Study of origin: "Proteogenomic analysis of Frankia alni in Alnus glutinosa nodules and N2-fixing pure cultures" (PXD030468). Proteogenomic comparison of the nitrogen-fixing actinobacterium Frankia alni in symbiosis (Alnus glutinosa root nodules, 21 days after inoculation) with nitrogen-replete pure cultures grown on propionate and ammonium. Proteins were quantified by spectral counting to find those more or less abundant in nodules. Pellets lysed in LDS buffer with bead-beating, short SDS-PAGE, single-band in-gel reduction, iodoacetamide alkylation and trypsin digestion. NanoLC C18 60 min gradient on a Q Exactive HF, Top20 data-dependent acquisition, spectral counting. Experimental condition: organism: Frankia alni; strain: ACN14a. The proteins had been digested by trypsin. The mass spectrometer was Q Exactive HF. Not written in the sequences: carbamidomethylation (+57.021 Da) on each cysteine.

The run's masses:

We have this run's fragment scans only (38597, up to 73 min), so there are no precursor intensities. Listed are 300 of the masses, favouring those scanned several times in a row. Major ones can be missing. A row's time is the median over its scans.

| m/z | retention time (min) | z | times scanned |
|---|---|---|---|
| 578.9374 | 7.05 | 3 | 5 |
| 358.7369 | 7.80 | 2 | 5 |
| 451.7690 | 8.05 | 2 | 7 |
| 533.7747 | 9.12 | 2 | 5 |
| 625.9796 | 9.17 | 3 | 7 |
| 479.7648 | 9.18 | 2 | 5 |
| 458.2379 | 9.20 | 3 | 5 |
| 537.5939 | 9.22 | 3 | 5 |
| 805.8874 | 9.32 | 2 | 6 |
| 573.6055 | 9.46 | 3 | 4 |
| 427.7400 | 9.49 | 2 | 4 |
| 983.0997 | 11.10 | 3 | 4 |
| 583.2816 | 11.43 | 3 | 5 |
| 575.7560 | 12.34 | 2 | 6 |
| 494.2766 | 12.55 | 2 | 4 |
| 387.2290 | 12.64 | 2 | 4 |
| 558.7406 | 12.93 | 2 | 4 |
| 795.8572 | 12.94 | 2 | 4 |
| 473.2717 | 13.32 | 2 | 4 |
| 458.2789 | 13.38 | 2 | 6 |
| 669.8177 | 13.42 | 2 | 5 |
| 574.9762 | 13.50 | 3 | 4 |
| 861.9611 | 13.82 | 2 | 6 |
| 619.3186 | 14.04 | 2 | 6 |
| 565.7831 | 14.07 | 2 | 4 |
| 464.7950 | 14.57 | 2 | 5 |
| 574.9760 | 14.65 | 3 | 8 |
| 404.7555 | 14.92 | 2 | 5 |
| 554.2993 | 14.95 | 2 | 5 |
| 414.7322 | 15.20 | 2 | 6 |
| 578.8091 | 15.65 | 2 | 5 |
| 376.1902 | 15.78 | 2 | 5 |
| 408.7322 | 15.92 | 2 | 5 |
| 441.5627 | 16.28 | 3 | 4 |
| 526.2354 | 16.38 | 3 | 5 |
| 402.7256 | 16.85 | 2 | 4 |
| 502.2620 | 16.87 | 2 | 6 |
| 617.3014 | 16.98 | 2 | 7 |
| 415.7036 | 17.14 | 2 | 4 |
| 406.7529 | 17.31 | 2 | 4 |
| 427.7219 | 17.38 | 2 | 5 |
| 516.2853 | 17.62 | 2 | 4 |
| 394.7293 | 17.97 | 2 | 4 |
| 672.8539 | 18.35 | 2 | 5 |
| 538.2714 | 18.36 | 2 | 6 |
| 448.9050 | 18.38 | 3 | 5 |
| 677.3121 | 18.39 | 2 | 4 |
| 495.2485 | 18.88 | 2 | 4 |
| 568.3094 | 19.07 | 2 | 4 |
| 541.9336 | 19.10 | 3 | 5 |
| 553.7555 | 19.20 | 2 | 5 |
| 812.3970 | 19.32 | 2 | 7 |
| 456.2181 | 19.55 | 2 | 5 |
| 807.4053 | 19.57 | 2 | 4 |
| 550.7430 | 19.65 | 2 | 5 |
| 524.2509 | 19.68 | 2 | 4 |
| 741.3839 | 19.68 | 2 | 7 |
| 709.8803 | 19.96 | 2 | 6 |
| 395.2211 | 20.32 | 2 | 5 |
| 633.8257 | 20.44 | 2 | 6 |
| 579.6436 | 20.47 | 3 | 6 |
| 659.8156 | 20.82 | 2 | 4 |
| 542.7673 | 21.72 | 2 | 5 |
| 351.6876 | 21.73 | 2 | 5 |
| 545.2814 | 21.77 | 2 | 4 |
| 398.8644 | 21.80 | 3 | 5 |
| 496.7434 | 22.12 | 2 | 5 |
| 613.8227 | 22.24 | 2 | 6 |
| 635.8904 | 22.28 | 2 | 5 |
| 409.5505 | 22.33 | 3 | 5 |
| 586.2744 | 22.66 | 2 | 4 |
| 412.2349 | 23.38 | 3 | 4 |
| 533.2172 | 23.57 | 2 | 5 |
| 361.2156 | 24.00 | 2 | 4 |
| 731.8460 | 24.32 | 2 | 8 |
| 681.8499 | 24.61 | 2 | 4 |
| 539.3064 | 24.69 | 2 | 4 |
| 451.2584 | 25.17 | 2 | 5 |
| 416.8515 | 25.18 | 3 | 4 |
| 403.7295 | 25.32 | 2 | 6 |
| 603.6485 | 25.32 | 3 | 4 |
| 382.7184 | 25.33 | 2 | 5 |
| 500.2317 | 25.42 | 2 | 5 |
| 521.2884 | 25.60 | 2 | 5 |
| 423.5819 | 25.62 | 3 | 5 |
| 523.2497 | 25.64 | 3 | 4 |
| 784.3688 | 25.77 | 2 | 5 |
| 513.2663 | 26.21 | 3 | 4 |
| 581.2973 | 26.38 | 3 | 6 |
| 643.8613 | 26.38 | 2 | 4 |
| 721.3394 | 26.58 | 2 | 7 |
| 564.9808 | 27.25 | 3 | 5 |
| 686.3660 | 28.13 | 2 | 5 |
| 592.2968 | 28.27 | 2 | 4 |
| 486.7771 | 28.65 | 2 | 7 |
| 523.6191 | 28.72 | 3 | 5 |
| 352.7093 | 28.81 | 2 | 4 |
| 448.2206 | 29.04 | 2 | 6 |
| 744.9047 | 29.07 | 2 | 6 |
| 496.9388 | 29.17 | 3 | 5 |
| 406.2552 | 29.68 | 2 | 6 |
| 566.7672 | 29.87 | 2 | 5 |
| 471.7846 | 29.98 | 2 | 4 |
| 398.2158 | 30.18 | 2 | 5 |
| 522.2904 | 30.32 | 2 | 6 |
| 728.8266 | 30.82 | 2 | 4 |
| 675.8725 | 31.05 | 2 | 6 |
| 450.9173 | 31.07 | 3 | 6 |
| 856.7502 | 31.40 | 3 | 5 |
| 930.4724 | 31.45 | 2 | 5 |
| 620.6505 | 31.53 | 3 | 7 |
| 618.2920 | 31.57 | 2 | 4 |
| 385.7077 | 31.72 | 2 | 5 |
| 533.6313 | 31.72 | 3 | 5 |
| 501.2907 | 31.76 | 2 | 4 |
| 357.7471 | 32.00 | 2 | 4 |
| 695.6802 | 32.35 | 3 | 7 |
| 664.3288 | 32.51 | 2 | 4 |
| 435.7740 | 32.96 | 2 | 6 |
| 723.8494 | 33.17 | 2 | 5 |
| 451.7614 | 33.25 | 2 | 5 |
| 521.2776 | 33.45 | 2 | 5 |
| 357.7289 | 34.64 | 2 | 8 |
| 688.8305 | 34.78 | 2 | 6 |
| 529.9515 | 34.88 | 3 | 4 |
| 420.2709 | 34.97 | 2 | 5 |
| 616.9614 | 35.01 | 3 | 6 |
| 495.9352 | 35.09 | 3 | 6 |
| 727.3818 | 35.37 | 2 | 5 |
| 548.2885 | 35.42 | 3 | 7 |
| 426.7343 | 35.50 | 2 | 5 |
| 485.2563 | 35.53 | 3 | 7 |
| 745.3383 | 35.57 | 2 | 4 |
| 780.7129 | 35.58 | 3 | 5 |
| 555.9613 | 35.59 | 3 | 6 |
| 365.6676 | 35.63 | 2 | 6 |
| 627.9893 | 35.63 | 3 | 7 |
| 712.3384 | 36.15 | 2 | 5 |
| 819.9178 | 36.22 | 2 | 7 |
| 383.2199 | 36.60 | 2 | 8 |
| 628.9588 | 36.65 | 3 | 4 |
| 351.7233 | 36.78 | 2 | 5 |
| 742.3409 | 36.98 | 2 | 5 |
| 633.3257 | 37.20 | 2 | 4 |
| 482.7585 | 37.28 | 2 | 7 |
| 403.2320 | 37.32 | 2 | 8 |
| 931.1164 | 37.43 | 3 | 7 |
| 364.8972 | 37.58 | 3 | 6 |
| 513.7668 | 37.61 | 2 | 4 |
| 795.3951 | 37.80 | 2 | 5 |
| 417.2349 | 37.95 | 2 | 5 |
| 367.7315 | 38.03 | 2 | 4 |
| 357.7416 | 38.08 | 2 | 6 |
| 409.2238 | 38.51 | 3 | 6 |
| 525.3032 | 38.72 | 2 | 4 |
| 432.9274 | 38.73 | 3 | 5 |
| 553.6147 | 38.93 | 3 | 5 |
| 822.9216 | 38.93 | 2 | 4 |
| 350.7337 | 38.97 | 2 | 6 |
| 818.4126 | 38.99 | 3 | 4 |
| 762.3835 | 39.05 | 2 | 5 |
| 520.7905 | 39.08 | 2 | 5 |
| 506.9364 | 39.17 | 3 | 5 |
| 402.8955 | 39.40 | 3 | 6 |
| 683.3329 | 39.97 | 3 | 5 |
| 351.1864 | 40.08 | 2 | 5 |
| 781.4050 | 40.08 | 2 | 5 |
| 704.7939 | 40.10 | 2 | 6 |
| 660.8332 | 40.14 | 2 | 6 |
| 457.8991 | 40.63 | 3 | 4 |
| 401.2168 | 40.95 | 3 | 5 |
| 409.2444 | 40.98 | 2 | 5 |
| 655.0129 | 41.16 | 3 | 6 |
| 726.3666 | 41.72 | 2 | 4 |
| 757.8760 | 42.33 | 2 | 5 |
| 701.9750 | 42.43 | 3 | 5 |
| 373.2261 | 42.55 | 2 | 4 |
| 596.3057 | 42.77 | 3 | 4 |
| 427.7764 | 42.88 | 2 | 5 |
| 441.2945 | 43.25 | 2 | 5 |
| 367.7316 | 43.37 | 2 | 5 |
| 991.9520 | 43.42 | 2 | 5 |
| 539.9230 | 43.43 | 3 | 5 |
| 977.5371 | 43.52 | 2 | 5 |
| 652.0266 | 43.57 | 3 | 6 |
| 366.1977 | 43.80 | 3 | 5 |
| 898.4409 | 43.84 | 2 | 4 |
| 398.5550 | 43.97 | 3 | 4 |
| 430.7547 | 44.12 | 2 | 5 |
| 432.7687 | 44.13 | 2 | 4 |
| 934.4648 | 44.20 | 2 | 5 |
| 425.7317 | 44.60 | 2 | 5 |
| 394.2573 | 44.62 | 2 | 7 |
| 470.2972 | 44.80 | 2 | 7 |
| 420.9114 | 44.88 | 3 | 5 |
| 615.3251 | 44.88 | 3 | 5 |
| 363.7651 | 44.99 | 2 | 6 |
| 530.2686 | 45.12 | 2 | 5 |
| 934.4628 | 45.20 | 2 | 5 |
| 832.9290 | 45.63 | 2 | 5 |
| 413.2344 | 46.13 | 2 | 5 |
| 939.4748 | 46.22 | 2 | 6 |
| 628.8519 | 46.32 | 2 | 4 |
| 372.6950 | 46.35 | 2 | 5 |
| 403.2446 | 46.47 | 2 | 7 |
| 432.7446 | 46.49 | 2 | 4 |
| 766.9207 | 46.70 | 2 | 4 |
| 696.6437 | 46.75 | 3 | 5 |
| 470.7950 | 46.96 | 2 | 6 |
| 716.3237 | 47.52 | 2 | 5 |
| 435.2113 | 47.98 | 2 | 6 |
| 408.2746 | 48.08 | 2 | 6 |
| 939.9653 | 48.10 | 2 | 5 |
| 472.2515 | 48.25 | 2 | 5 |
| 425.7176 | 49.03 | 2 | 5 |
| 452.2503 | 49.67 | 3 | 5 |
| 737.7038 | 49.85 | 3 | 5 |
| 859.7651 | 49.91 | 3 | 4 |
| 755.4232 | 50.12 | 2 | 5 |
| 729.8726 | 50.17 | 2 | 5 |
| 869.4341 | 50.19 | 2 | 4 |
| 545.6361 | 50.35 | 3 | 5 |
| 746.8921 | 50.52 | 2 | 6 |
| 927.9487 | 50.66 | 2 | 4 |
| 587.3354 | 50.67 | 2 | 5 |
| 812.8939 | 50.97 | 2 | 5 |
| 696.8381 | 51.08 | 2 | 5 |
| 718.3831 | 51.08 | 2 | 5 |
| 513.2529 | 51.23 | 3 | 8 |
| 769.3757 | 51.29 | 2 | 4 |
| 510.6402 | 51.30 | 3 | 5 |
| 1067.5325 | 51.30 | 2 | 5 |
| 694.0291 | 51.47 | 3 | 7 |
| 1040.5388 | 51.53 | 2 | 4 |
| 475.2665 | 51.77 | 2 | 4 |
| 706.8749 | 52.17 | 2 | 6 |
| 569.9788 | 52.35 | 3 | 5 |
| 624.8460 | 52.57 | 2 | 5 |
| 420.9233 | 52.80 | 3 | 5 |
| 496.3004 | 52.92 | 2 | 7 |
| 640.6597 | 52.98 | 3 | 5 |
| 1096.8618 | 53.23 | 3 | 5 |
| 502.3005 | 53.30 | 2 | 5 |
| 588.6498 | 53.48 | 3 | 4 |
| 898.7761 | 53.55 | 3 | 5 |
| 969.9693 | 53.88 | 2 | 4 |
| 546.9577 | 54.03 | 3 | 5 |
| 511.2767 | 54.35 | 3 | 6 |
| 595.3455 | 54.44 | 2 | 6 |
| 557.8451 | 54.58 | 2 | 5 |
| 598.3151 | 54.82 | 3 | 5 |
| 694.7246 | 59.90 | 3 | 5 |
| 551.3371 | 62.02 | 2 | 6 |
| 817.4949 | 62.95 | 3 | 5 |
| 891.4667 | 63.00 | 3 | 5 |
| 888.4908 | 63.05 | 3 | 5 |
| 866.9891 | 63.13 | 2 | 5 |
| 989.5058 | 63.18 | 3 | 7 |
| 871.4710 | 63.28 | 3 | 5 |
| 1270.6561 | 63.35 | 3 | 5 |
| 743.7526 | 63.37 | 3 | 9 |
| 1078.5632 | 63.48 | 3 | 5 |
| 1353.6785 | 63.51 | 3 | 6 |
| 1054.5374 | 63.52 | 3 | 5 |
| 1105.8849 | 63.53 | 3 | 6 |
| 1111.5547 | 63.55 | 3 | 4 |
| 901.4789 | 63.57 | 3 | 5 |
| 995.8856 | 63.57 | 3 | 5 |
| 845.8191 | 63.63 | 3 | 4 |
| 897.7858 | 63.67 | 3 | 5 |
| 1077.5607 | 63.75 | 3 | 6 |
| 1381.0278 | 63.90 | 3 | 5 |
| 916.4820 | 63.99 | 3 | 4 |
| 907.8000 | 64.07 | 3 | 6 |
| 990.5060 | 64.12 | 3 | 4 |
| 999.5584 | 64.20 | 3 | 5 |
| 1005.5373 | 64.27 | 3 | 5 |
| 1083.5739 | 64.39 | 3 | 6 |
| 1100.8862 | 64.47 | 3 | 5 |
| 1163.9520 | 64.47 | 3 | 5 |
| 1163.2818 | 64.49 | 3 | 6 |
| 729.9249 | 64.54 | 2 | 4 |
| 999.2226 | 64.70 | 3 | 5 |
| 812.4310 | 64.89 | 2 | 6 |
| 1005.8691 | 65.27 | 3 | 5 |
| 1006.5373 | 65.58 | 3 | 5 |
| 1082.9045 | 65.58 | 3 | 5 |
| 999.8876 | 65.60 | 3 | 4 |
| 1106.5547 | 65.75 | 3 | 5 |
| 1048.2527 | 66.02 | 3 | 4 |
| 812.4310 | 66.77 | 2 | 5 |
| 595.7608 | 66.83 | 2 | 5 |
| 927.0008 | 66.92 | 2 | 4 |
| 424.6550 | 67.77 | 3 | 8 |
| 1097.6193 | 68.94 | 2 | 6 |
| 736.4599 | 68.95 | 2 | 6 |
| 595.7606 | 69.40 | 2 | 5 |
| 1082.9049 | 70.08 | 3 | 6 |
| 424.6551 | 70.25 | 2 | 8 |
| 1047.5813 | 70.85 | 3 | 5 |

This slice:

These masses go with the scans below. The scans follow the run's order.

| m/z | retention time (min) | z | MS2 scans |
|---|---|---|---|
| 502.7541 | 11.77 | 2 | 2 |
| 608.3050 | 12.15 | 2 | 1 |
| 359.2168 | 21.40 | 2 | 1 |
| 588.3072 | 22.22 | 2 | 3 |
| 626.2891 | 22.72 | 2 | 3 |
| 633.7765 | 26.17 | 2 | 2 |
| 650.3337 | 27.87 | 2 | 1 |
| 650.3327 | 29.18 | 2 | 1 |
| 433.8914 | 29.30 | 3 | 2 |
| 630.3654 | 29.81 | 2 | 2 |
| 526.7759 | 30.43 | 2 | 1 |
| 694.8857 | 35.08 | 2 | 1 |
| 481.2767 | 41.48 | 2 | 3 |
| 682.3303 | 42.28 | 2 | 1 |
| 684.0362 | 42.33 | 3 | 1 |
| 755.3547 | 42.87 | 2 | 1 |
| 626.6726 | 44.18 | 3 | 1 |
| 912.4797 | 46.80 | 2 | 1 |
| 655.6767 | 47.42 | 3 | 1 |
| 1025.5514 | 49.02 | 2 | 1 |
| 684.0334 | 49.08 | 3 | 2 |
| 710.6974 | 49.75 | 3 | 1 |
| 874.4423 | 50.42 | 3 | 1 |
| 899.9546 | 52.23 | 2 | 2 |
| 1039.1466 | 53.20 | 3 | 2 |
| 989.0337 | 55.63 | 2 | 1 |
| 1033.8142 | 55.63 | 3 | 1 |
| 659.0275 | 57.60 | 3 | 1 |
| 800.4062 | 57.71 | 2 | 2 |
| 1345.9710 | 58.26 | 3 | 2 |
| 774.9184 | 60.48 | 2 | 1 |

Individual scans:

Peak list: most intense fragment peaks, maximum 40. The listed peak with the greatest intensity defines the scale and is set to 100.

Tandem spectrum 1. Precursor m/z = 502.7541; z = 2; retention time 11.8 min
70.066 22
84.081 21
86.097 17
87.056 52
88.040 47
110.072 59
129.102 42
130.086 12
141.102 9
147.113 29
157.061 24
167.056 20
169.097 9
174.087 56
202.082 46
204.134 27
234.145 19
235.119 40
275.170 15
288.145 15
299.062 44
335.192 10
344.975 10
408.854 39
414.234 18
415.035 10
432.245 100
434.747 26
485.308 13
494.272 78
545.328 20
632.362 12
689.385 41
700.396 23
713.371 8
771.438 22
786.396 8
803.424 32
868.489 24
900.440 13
Peaks accounted for:
  147.113 y1
  234.145 y2
  335.192 y3
  432.245 y4
  545.328 y5
  632.362 y6
  689.385 y7
  803.424 y8
  202.082 b2
  129.102 y1-H2O
  130.086 y1-NH3
  414.234 y4-H2O
  786.396 y8-NH3
  87.056 a1
  174.087 a2
  70.066 imm(P)
  84.081 imm(K-NH3)
  86.097 imm(L/I)
Possible sequences:
  NSNGSLPTSK (0.99)

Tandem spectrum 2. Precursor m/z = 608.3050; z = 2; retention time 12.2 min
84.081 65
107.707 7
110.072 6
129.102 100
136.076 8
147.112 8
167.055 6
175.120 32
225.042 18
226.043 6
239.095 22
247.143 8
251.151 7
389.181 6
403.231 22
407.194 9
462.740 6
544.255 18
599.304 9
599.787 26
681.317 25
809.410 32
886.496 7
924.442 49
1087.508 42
Peaks accounted for:
  175.120 y1
  403.231 y3
  681.317 y5
  809.410 y6
  924.442 y7
  1087.508 y8
  544.255 y8++
  407.194 b3
  389.181 b3-H2O
  599.304 parent-H2O++
  599.787 parent-NH3++
  84.081 imm(K-NH3)
  136.076 imm(Y)
Possible sequences:
  KYDKYDVER (0.95)

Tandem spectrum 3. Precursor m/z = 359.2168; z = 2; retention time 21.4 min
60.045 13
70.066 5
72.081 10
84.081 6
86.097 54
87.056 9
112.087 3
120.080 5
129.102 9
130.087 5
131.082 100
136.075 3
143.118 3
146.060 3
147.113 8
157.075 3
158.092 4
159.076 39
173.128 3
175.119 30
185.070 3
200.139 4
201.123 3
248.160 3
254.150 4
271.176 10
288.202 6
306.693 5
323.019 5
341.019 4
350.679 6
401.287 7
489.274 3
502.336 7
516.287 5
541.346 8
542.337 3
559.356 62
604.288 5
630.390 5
Peaks accounted for:
  175.119 y1
  288.202 y2
  401.287 y3
  559.356 y5
  630.390 y6
  159.076 b2
  158.092 y1-NH3
  271.176 y2-NH3
  541.346 y5-H2O
  306.693 y6-H2O++
  60.045 a1
  131.082 a2
  86.097 imm(L/I)
  112.087 imm(R-NH3)
Possible sequences:
  SASALIR (0.75)

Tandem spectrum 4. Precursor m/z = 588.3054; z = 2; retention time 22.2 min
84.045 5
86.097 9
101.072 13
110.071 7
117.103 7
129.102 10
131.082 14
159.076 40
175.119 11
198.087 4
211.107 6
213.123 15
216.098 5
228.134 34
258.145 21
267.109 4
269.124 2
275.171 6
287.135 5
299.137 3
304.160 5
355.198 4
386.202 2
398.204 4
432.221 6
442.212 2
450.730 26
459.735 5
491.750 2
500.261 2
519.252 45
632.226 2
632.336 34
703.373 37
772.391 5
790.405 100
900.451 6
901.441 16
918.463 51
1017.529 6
Peaks accounted for:
  275.171 y2
  703.373 y6
  790.405 y7
  918.463 y8
  459.735 y8++
  258.145 b2
  386.202 b3
  901.441 b8
  129.102 y1-H2O
  772.391 y7-H2O
  900.451 y8-H2O
  450.730 y8-H2O++
  442.212 b8-H2O++
  198.087 internal-QS-H2O
  216.098 internal-QS
  84.045 imm(E-H2O)
  101.072 imm(Q)
Possible sequences:
  KEQSQSVNQK (0.45)

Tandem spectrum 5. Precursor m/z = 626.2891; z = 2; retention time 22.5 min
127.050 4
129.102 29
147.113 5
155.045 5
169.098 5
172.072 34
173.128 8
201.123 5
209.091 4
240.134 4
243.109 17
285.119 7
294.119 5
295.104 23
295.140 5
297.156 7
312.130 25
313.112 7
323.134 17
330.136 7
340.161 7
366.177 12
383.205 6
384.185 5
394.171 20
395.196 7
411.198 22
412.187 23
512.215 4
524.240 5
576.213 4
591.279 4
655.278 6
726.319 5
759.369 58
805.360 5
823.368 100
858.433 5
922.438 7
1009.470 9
Peaks accounted for:
  147.113 y1
  395.196 y3
  524.240 y4
  655.278 y5
  726.319 y6
  823.368 y7
  412.187 y7++
  922.438 y8
  1009.470 y9
  172.072 b2
  243.109 b3
  330.136 b4
  129.102 y1-H2O
  591.279 y5-CH4SO
  759.369 y7-CH4SO
  805.360 y7-H2O
  858.433 y8-CH4SO
  155.045 b2-NH3
  312.130 b4-H2O
  313.112 b4-NH3
  411.198 b5-H2O
  169.098 internal-PA
  576.213 internal-PAMEM[Oxidation]
Possible sequences:
  GNASVPAMEM[Oxidation]TK (0.99)

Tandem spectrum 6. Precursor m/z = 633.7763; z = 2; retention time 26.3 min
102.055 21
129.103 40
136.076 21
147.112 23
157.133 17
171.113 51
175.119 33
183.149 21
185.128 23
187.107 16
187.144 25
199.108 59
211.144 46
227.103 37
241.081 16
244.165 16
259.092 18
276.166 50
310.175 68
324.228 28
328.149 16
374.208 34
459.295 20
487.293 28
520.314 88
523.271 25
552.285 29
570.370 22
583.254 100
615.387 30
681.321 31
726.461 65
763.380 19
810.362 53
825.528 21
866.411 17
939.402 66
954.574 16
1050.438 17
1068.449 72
Peaks accounted for: no assignments
Possible sequences: no reliable match

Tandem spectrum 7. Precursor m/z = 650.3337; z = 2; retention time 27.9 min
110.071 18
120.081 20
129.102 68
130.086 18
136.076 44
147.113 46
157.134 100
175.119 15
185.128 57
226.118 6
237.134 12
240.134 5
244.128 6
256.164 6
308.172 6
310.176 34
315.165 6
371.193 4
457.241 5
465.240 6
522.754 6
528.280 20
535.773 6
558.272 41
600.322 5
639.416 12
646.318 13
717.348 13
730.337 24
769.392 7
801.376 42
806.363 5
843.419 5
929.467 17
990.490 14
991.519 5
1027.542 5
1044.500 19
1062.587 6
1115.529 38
Peaks accounted for:
  147.113 y1
  310.176 y2
  457.241 y3
  528.280 y4
  730.337 y6
  801.376 y7
  929.467 y8
  465.240 y8++
  1044.500 y9
  522.754 y9++
  1115.529 y10
  558.272 y10++
  185.128 b2
  256.164 b3
  371.193 b4
  843.419 b9
  990.490 b10
  129.102 y1-H2O
  130.086 y1-NH3
  157.134 a2
  244.128 internal-DK
  315.165 internal-ADK
  120.081 imm(F)
  136.076 imm(Y)
Possible sequences:
  ALADKASDAFYK (0.99)

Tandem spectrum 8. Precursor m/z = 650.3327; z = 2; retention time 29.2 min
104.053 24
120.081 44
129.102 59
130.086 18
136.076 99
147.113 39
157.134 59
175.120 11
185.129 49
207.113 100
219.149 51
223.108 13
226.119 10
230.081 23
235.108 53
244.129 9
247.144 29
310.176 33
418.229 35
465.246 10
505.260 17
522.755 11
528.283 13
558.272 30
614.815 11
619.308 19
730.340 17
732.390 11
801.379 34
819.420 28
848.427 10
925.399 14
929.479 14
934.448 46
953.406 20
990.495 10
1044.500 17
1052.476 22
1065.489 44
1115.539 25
Same precursor as scan 7. Recurring here: that scan's y6, y7, y8, y8++, y9, y9++, y10 and y10++.
Peaks accounted for:
  147.113 y1
  310.176 y2
  528.283 y4
  730.340 y6
  801.379 y7
  929.479 y8
  465.246 y8++
  1044.500 y9
  522.755 y9++
  1115.539 y10
  558.272 y10++
  614.815 y11++
  185.129 b2
  990.495 b10
  129.102 y1-H2O
  130.086 y1-NH3
  157.134 a2
  244.129 internal-DK
  120.081 imm(F)
  136.076 imm(Y)
Possible sequences:
  ALADKASDAFYK (0.99)

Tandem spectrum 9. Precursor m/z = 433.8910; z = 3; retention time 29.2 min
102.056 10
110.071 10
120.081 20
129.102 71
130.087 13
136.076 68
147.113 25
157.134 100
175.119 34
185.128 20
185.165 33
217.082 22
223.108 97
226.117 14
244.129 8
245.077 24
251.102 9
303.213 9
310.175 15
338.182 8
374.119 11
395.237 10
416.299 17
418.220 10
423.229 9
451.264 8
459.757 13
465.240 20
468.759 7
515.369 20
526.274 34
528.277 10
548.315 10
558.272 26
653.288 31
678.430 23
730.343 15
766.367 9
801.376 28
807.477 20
Same neutral mass as scan 8, at another charge and at about the same time. Shared peaks include that scan's b2, y1, y2, y4, y6, y7, y8++ and y10++.
Peaks accounted for:
  147.113 y1
  310.175 y2
  528.277 y4
  730.343 y6
  801.376 y7
  465.240 y8++
  558.272 y10++
  185.128 b2
  129.102 y1-H2O
  130.087 y1-NH3
  157.134 a2
  120.081 imm(F)
  136.076 imm(Y)
Possible sequences:
  ALADKASDAFYK (0.99)

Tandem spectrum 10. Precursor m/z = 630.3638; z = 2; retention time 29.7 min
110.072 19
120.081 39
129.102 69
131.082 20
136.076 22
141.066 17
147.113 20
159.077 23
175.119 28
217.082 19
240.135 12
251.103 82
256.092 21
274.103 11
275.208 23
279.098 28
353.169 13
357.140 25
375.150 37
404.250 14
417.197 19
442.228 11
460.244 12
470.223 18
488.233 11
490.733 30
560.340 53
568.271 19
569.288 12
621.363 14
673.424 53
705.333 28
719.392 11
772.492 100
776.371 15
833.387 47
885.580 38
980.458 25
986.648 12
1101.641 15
Peaks accounted for: no assignments
Possible sequences: not identified

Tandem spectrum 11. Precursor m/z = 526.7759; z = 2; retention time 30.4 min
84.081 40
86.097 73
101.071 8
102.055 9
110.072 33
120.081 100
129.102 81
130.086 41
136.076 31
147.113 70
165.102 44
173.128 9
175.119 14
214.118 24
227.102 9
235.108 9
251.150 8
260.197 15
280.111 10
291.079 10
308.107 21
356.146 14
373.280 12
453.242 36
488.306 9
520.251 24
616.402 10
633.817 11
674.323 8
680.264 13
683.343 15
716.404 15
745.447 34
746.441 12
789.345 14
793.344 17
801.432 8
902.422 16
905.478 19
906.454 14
Peaks accounted for:
  147.113 y1
  260.197 y2
  373.280 y3
  488.306 y4
  616.402 y5
  745.447 y6
  905.478 y7
  453.242 y7++
  308.107 b2
  680.264 b5
  793.344 b6
  129.102 y1-H2O
  130.086 y1-NH3
  280.111 a2
  84.081 imm(K-NH3)
  86.097 imm(L/I)
  102.055 imm(E)
  120.081 imm(F)
Possible sequences:
  FCEKDLLK (0.99)

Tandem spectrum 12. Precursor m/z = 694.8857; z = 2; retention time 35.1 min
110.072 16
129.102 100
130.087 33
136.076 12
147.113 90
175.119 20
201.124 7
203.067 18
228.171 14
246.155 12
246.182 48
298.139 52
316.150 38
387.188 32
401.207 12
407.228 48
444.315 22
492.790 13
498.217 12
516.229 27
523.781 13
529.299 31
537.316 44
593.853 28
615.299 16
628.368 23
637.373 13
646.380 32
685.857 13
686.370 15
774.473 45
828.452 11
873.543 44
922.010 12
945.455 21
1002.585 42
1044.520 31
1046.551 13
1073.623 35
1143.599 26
Peaks accounted for:
  147.113 y1
  246.182 y2
  873.543 y8
  1002.585 y9
  1073.623 y10
  537.316 y10++
  593.853 y11++
  637.373 y12++
  203.067 b2
  316.150 b3
  387.188 b4
  516.229 b5
  1044.520 b10
  1143.599 b11
  129.102 y1-H2O
  130.087 y1-NH3
  228.171 y2-H2O
  492.790 y9-H2O++
  628.368 y12-H2O++
  298.139 b3-H2O
  498.217 b5-H2O
  686.370 parent-NH3++
  201.124 internal-SL
Possible sequences:
  DSLAEAKSD[Methyl]IVVK (0.70)
  DSLAEAK[Methyl]SDIVVK (0.15)
Same sequence; the site is what is uncertain.

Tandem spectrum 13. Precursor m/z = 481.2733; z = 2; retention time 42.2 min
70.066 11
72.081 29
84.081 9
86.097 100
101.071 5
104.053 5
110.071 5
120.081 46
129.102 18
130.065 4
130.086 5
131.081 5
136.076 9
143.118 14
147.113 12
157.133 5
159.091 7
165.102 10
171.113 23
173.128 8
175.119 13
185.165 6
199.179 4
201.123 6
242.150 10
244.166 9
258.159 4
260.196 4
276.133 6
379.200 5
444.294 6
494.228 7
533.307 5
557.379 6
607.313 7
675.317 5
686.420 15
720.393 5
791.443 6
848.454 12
Peaks accounted for:
  147.113 y1
  379.200 y3
  494.228 y4
  607.313 y5
  720.393 y6
  848.454 y8
  171.113 b2
  242.150 b3
  129.102 y1-H2O
  130.086 y1-NH3
  143.118 a2
  84.081 imm(K-NH3)
  86.097 imm(L/I)
  104.053 imm(M)
Possible sequences:
  LGALLDTMK (0.99)

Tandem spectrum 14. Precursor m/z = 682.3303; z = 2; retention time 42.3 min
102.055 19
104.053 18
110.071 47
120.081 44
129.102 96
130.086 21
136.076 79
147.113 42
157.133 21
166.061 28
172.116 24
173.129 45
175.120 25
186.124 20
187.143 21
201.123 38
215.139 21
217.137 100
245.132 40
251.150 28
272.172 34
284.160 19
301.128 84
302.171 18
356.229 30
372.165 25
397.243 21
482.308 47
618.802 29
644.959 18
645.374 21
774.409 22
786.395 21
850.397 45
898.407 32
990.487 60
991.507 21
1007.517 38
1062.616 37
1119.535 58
Peaks accounted for:
  175.120 y1
  272.172 y2
  482.308 y4
  645.374 y5
  774.409 y6
  990.487 y8
  1119.535 y9
  245.132 b2
  217.137 a2
  102.055 imm(E)
  104.053 imm(M)
  136.076 imm(Y)
Possible sequences:
  MLESEEYPIPR (0.50)
  MLESEEYPLPR (0.50)
These differ only by I and L, which have the same mass.

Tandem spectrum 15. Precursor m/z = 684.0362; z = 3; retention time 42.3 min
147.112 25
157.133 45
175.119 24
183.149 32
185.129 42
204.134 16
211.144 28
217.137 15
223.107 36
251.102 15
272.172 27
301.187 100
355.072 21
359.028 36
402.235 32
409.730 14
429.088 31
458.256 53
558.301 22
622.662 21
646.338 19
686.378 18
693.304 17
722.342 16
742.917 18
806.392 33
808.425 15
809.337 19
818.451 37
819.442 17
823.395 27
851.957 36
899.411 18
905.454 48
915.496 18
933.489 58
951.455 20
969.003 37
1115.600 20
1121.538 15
Peaks accounted for:
  147.112 y1
  204.134 y2
  301.187 y3
  402.235 y4
  686.378 y13++
  742.917 y14++
  851.957 y16++
  933.489 y17++
  622.662 y17+++
  969.003 y18++
  646.338 y18+++
  185.129 b2
  157.133 a2
  223.107 internal-YS-CO
  251.102 internal-YS
Possible sequences:
  IAYSMIKDAEDKGLITPGK (0.99)

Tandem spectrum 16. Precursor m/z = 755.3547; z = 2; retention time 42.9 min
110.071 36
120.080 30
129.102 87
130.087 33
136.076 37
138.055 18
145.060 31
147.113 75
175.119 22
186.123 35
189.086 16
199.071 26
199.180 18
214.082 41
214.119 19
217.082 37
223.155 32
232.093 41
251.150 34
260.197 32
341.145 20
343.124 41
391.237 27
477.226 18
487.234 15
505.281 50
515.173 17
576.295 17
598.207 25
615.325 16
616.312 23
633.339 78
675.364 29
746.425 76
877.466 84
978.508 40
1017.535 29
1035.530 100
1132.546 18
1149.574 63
Peaks accounted for:
  147.113 y1
  260.197 y2
  391.237 y3
  505.281 y4
  633.339 y5
  746.425 y6
  877.466 y7
  978.508 y8
  1035.530 y9
  1149.574 y10
  145.060 b2
  232.093 b3
  129.102 y1-H2O
  130.087 y1-NH3
  616.312 y5-NH3
  1017.535 y9-H2O
  1132.546 y10-NH3
  214.082 b3-H2O
  343.124 b4-H2O
  515.173 b6-NH3
  189.086 internal-SE-CO
  199.071 internal-SE-H2O
  217.082 internal-SE
  487.234 internal-MIQN
Possible sequences:
  SGSENGTMIQNMIK (0.99)

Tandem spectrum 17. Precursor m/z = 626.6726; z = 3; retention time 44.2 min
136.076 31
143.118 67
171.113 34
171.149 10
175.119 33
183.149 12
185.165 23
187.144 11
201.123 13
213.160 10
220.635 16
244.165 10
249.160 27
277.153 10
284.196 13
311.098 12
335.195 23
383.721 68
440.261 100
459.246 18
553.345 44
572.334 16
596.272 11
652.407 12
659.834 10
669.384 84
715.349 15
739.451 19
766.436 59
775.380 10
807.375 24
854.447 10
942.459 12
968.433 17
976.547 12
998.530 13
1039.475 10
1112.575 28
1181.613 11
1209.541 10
Peaks accounted for:
  175.119 y1
  459.246 y3
  572.334 y4
  669.384 y5
  335.195 y5++
  766.436 y6
  383.721 y6++
  1181.613 y10
  659.834 y11++
  854.447 y14++
  171.113 b2
  284.196 b3
  998.530 b9
  1112.575 b10
  143.118 a2
  249.160 internal-LY-CO
  277.153 internal-LY
  136.076 imm(Y)
Possible sequences:
  GILYLHTEANPPIFHR (0.95)

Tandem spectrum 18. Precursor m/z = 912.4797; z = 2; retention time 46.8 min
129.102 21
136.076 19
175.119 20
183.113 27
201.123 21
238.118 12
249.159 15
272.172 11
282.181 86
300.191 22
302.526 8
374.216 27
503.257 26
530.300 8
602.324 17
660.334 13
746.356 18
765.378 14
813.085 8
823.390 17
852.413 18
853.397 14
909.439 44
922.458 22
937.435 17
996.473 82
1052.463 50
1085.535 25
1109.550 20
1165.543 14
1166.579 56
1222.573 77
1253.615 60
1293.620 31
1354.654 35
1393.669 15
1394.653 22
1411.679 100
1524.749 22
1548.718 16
Peaks accounted for:
  374.216 y3
  503.257 y4
  602.324 y5
  765.378 y6
  852.413 y7
  909.439 y8
  996.473 y9
  1109.550 y10
  1166.579 y11
  1253.615 y12
  1354.654 y13
  1411.679 y14
  1524.749 y15
  201.123 b2
  300.191 b3
  1393.669 y14-H2O
  1394.653 y14-NH3
  183.113 b2-H2O
  282.181 b3-H2O
  136.076 imm(Y)
Possible sequences:
  VTVLGTSGLSGSYVEQRA (0.99)

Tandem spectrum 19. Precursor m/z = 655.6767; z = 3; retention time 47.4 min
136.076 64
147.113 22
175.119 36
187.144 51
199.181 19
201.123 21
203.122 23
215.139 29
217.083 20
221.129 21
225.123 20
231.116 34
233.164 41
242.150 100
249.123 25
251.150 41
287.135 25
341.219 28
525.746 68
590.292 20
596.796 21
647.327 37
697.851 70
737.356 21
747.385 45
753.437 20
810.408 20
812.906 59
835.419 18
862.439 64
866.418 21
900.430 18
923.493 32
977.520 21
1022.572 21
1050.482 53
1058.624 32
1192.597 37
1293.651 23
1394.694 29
Peaks accounted for:
  175.119 y1
  1192.597 y11
  1293.651 y12
  647.327 y12++
  1394.694 y13
  697.851 y13++
  747.385 y14++
  812.906 y15++
  862.439 y16++
  242.150 b2
  341.219 b3
  225.123 b2-NH3
  201.123 internal-VT
  203.122 internal-VM-CO
  231.116 internal-VM
Possible sequences:
  IQVMVTTGGTSLKDDIMR (0.90)

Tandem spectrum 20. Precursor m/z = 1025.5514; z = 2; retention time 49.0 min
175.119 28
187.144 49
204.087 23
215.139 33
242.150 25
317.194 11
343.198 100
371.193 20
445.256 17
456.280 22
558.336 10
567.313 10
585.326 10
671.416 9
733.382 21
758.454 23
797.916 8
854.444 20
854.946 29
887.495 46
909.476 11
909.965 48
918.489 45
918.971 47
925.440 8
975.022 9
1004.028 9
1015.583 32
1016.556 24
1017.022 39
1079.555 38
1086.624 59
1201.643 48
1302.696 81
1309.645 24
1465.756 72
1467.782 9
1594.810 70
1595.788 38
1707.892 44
Peaks accounted for:
  175.119 y1
  317.194 y3
  445.256 y4
  558.336 y5
  671.416 y6
  758.454 y7
  887.495 y8
  1015.583 y9
  1086.624 y10
  1201.643 y11
  1302.696 y12
  1465.756 y13
  733.382 y13++
  1594.810 y14
  797.916 y14++
  1707.892 y15
  854.444 y15++
  918.489 y16++
  975.022 y17++
  215.139 b2
  343.198 b3
  456.280 b4
  585.326 b5
  909.476 y16-H2O++
  909.965 y16-NH3++
  567.313 b5-H2O
  187.144 a2
  1016.556 parent-H2O++
  1017.022 parent-NH3++
  242.150 internal-IQ
  371.193 internal-QLE
  854.946 y15++ isotope
Possible sequences:
  TIQLEYTDAKESLLQAAR (0.90)

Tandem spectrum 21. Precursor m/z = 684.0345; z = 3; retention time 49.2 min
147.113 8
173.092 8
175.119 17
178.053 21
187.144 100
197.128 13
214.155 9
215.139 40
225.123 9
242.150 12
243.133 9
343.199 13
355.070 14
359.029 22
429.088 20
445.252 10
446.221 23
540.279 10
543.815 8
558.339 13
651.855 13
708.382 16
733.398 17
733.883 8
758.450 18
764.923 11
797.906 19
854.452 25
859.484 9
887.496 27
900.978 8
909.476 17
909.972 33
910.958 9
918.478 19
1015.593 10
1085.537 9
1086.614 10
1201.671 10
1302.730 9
The same neutral mass as scan 20, in a different charge state and at about the same time. The peaks in common include scan 20's y7, y8, y9, y10, y13++, y14++, y15++ and y16++.
Peaks accounted for:
  175.119 y1
  445.252 y4
  558.339 y5
  758.450 y7
  887.496 y8
  1015.593 y9
  1086.614 y10
  543.815 y10++
  1201.671 y11
  651.855 y12++
  733.398 y13++
  797.906 y14++
  854.452 y15++
  918.478 y16++
  215.139 b2
  343.199 b3
  909.476 y16-H2O++
  909.972 y16-NH3++
  197.128 b2-H2O
  187.144 a2
  214.155 internal-IQ-CO
  225.123 internal-LE-H2O
  242.150 internal-IQ
  243.133 internal-LE
Possible sequences:
  TIQLEYTDAKESLLQAAR (0.99)

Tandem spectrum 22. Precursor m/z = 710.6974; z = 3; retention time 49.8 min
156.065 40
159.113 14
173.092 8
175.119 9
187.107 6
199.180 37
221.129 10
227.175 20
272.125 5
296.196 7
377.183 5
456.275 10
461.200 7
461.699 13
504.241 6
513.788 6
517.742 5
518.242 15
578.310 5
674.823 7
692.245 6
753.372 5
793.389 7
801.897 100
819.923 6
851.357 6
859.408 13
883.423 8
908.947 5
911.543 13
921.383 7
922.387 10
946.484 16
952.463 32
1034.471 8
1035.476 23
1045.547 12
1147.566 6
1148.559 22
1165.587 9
Peaks accounted for:
  175.119 y1
  911.543 y8
  456.275 y8++
  513.788 y9++
  753.372 y13++
  801.897 y14++
  859.408 y15++
  908.947 y16++
  952.463 y17++
  227.175 b2
  793.389 y14-NH3++
  296.196 b3-H2O
  199.180 a2
  159.113 internal-SV-CO
  187.107 internal-SV
Possible sequences:
  LLSVDPSNYDDAPIEGIRR (0.90)

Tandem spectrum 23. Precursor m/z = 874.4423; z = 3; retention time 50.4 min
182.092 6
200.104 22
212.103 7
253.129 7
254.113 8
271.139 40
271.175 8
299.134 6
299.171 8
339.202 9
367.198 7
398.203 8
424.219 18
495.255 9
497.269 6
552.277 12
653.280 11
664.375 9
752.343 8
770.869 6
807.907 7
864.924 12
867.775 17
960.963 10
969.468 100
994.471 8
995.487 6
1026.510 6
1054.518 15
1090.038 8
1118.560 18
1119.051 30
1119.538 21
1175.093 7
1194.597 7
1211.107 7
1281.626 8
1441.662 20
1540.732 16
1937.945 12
Peaks accounted for:
  653.280 y6
  752.343 y7
  994.471 y9
  1937.945 y18
  969.468 y18++
  1054.518 y20++
  1090.038 y21++
  1118.560 y22++
  1175.093 y23++
  200.104 b2
  271.139 b3
  960.963 y18-NH3++
  182.092 b2-H2O
  253.129 b3-H2O
  254.113 b3-NH3
  367.198 b4-NH3
  424.219 b5-NH3
  495.255 b6-NH3
  552.277 b7-NH3
  664.375 b8-H2O
  867.775 parent-H2O+++
  299.171 internal-LGAG
  398.203 internal-GIP[Oxidation]N
Possible sequences:
  QAALGAGIP[Oxidation]NTVVCSAVNKVCASGMK with an M+2 precursor (0.85)

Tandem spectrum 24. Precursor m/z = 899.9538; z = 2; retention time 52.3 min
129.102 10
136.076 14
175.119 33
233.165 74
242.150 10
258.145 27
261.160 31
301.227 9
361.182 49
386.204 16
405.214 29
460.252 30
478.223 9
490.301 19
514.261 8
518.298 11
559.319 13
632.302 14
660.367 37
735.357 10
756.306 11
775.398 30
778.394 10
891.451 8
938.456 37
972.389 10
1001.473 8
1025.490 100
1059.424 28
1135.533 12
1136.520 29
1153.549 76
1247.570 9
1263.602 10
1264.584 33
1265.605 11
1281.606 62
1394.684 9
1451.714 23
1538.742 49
Peaks accounted for:
  175.119 y1
  361.182 y3
  460.252 y4
  559.319 y5
  660.367 y6
  775.398 y7
  938.456 y8
  1451.714 y13
  1538.742 y14
  261.160 b2
  233.165 a2
  242.150 internal-IQ
  136.076 imm(Y)
Possible sequences:
  FISSIQQGYDTVVGER (0.99)

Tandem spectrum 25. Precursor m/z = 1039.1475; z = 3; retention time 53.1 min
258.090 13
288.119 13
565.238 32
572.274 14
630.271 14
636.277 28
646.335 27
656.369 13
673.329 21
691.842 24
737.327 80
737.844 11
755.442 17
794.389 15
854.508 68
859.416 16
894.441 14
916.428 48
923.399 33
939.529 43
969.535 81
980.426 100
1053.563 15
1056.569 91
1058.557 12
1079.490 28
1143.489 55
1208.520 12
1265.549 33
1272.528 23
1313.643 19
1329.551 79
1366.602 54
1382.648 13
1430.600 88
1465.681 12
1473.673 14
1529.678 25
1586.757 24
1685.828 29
Peaks accounted for:
  565.238 y4
  636.277 y5
  737.327 y6
  923.399 y7
  980.426 y8
  1143.489 y9
  1272.528 y10
  1329.551 y11
  1430.600 y12
  1529.678 y13
  656.369 b6
  755.442 b7
  854.508 b8
  969.535 b9
  1056.569 b10
  1313.643 b12
  1473.673 b13
  1586.757 b14
  1685.828 b15
  572.274 y5-CH4SO
  673.329 y6-CH4SO
  916.428 y8-CH4SO
  1079.490 y9-CH4SO
  1265.549 y11-CH4SO
  1366.602 y12-CH4SO
  258.090 internal-PC
  288.119 internal-TGE
  630.271 internal-PCCLV
Possible sequences:
  VVVSDRVVDSPCCLVTGEYGWTANM[Oxidation]ER (0.99)

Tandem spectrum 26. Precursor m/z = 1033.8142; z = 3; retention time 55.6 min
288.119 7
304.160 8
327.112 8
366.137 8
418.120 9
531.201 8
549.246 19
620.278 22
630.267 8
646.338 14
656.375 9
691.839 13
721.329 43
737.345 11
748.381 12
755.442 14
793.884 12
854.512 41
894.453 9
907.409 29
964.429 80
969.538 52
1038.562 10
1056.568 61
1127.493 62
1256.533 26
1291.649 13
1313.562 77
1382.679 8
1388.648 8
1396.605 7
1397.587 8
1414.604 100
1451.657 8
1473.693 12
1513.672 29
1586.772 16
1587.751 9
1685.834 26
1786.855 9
Against scan 25, the neutral mass is about 16.00 Da lighter. The peaks in common include that scan's b6, b7, b8, b9, b10, b13, b14 and b15. Shifted by that mass: that scan's y4 to 549.246, y5 to 620.278, y6 to 721.329, y7 to 907.409, y8 to 964.429.
Peaks accounted for:
  304.160 y2
  549.246 y4
  620.278 y5
  721.329 y6
  907.409 y7
  964.429 y8
  1127.493 y9
  1256.533 y10
  1313.562 y11
  1414.604 y12
  1513.672 y13
  656.375 b6
  755.442 b7
  854.512 b8
  969.538 b9
  1056.568 b10
  1473.693 b13
  737.345 b13++
  1586.772 b14
  793.884 b14++
  1685.834 b15
  1396.605 y12-H2O
  1397.587 y12-NH3
  1038.562 b10-H2O
  288.119 internal-TGE
  418.120 internal-PCC
  531.201 internal-PCCL
Possible sequences:
  VVVSDRVVDSPCCLVTGEYGWTANMER (0.99)

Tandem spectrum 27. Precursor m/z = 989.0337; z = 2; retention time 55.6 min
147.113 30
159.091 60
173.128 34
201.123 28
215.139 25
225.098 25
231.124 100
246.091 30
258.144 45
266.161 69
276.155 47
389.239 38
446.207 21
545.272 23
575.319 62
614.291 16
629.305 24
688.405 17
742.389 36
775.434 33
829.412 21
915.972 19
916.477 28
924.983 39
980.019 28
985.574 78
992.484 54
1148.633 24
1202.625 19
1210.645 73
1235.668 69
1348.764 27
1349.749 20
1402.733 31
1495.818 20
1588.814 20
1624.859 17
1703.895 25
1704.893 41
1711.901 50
Peaks accounted for:
  147.113 y1
  276.155 y2
  389.239 y3
  575.319 y4
  688.405 y5
  775.434 y6
  985.574 y8
  1148.633 y9
  1235.668 y10
  1348.764 y11
  1495.818 y12
  1624.859 y13
  1711.901 y14
  924.983 y15++
  266.161 b2
  629.305 b5
  742.389 b6
  829.412 b7
  992.484 b8
  545.272 b9++
  1202.625 b10
  1402.733 b12
  1588.814 b13
  915.972 b15++
  258.144 y2-H2O
  916.477 y15-NH3++
  980.019 parent-H2O++
  173.128 internal-IS-CO
  201.123 internal-IS
  225.098 internal-HS
  159.091 imm(W)
Possible sequences:
  KHSEFISYPISLWIEK (0.90)

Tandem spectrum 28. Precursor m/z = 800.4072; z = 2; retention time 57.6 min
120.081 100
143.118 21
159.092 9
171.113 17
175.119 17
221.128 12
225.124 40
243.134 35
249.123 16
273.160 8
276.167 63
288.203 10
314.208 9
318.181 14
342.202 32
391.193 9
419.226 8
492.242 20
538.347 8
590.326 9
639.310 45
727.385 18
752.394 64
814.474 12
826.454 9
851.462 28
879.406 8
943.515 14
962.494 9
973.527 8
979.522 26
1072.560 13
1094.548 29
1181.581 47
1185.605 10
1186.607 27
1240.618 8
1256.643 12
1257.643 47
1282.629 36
Peaks accounted for:
  175.119 y1
  276.167 y2
  391.193 y3
  492.242 y4
  639.310 y5
  752.394 y6
  851.462 y7
  979.522 y8
  1094.548 y9
  1181.581 y10
  1282.629 y11
  171.113 b2
  318.181 b3
  419.226 b4
  962.494 y8-NH3
  143.118 a2
  221.128 internal-FT-CO
  249.123 internal-FT
  120.081 imm(F)
Possible sequences:
  GLFTSDQVLFTDTR (0.99)

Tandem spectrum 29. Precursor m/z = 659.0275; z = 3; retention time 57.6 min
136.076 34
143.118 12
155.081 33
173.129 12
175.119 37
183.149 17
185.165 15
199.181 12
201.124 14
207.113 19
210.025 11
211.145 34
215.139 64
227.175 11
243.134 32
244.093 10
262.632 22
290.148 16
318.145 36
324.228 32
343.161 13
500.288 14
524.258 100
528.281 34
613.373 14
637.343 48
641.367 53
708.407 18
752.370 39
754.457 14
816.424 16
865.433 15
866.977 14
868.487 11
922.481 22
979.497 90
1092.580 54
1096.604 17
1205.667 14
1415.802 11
Peaks accounted for:
  175.119 y1
  290.148 y2
  524.258 y4
  262.632 y4++
  637.343 y5
  752.370 y6
  922.481 y8
  979.497 y9
  1092.580 y10
  1205.667 y11
  1415.802 y13
  708.407 y13++
  866.977 y16++
  243.134 b2
  215.139 a2
  155.081 internal-PG
  183.149 internal-PL-CO
  199.181 internal-LI-CO
  211.145 internal-PL
  227.175 internal-LI
  318.145 internal-PGY
  324.228 internal-PLI
  343.161 internal-GGID
  528.281 internal-PGYPL
  641.367 internal-PGYPLI
  136.076 imm(Y)
Possible sequences:
  LEPGYPLIIGGIDIPHDR (0.99)

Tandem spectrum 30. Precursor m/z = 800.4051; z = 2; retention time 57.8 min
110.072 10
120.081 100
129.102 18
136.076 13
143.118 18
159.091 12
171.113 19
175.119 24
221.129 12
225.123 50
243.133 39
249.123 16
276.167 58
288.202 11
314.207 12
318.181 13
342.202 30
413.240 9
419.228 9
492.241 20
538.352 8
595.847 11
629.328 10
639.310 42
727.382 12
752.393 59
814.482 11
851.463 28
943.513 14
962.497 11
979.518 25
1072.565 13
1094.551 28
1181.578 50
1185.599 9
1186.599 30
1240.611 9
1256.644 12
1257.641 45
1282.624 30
Same precursor as scan 28 and at about the same time. Recurring here: scan 28's y4, y5, y6, y7, y8, y9, y10 and y11.
Peaks accounted for:
  175.119 y1
  276.167 y2
  492.241 y4
  639.310 y5
  752.393 y6
  851.463 y7
  979.518 y8
  1094.551 y9
  1181.578 y10
  1282.624 y11
  171.113 b2
  318.181 b3
  419.228 b4
  962.497 y8-NH3
  143.118 a2
  221.129 internal-FT-CO
  249.123 internal-FT
  120.081 imm(F)
Possible sequences:
  GLFTSDQVLFTDTR (0.99)

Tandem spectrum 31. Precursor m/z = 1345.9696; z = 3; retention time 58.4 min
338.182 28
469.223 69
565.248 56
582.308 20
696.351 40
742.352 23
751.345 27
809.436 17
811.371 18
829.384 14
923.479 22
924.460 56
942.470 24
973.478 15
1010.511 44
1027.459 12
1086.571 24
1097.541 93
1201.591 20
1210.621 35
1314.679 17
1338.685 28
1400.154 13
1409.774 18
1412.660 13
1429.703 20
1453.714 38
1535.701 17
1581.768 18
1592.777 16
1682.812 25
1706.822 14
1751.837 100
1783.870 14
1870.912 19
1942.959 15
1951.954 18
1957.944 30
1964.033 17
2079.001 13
Peaks accounted for:
  1429.703 y13
  1412.660 y13-NH3
Possible sequences:
  ALSLTDLDNYHPEDGMVLANTTSM[Oxidation]GMQPNVEETPISK with an M+1 precursor (0.20)
  ALSLTDLDNYHPEDGM[Oxidation]VLANTTSMGMQPNVEETPISK with an M+1 precursor (0.20)
  SSGRSRGFGFITFSSAEAMNSALDTM[Oxidation]NEVELEGRPLR (0.20)

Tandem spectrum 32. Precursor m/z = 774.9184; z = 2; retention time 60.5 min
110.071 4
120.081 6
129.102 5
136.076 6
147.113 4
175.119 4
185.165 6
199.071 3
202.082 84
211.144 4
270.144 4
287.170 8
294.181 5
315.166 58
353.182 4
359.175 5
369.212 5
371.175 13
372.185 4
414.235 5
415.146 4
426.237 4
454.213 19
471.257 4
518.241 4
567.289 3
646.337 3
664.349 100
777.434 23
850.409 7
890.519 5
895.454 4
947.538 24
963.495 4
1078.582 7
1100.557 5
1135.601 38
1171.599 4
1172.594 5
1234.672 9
Peaks accounted for:
  147.113 y1
  294.181 y2
  454.213 y3
  664.349 y5
  777.434 y6
  890.519 y7
  947.538 y8
  1078.582 y9
  1135.601 y10
  1234.672 y11
  202.082 b2
  315.166 b3
  414.235 b4
  471.257 b5
  129.102 y1-H2O
  287.170 a3
  211.144 internal-IP
  359.175 internal-GMGI
  371.175 internal-PLC
  518.241 internal-PLCF
  120.081 imm(F)
Possible sequences:
  SNLVGMGIIPLCFK (0.99)

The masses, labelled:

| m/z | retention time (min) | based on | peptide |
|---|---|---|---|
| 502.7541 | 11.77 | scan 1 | NSNGSLPTSK |
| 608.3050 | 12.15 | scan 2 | KYDKYDVER |
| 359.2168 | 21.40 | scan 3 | SASALIR (uncertain) |
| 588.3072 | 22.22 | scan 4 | KEQSQSVNQK (only a guess) |
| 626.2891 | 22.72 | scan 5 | GNASVPAMEM[Oxidation]TK |
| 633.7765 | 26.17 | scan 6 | unknown |
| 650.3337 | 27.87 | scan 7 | ALADKASDAFYK |
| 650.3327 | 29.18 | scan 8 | ALADKASDAFYK |
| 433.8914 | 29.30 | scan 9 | ALADKASDAFYK |
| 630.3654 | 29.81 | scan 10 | unknown |
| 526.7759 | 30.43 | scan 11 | FCEKDLLK |
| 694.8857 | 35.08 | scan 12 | DSLAEAKSD[Methyl]IVVK (site uncertain) |
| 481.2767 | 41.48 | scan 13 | LGALLDTMK |
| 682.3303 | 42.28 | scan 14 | MLESEEYPIPR (I or L uncertain) |
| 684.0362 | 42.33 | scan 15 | IAYSMIKDAEDKGLITPGK |
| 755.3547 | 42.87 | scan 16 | SGSENGTMIQNMIK |
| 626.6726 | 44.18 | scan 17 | GILYLHTEANPPIFHR |
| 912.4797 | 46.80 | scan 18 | VTVLGTSGLSGSYVEQRA |
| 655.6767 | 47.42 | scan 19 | IQVMVTTGGTSLKDDIMR |
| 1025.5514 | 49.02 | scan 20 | TIQLEYTDAKESLLQAAR |
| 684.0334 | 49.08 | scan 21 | TIQLEYTDAKESLLQAAR |
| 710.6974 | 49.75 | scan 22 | LLSVDPSNYDDAPIEGIRR |
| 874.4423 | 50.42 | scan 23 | QAALGAGIP[Oxidation]NTVVCSAVNKVCASGMK with an M+2 precursor |
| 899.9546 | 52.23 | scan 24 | FISSIQQGYDTVVGER |
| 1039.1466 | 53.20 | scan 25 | VVVSDRVVDSPCCLVTGEYGWTANM[Oxidation]ER |
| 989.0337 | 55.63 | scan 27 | KHSEFISYPISLWIEK |
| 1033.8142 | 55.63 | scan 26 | VVVSDRVVDSPCCLVTGEYGWTANMER |
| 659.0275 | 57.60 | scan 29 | LEPGYPLIIGGIDIPHDR |
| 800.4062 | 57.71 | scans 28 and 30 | GLFTSDQVLFTDTR |
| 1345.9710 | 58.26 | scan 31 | ALSLTDLDNYHPEDGMVLANTTSM[Oxidation]GMQPNVEETPISK with an M+1 precursor (only a guess) |
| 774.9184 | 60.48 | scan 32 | SNLVGMGIIPLCFK |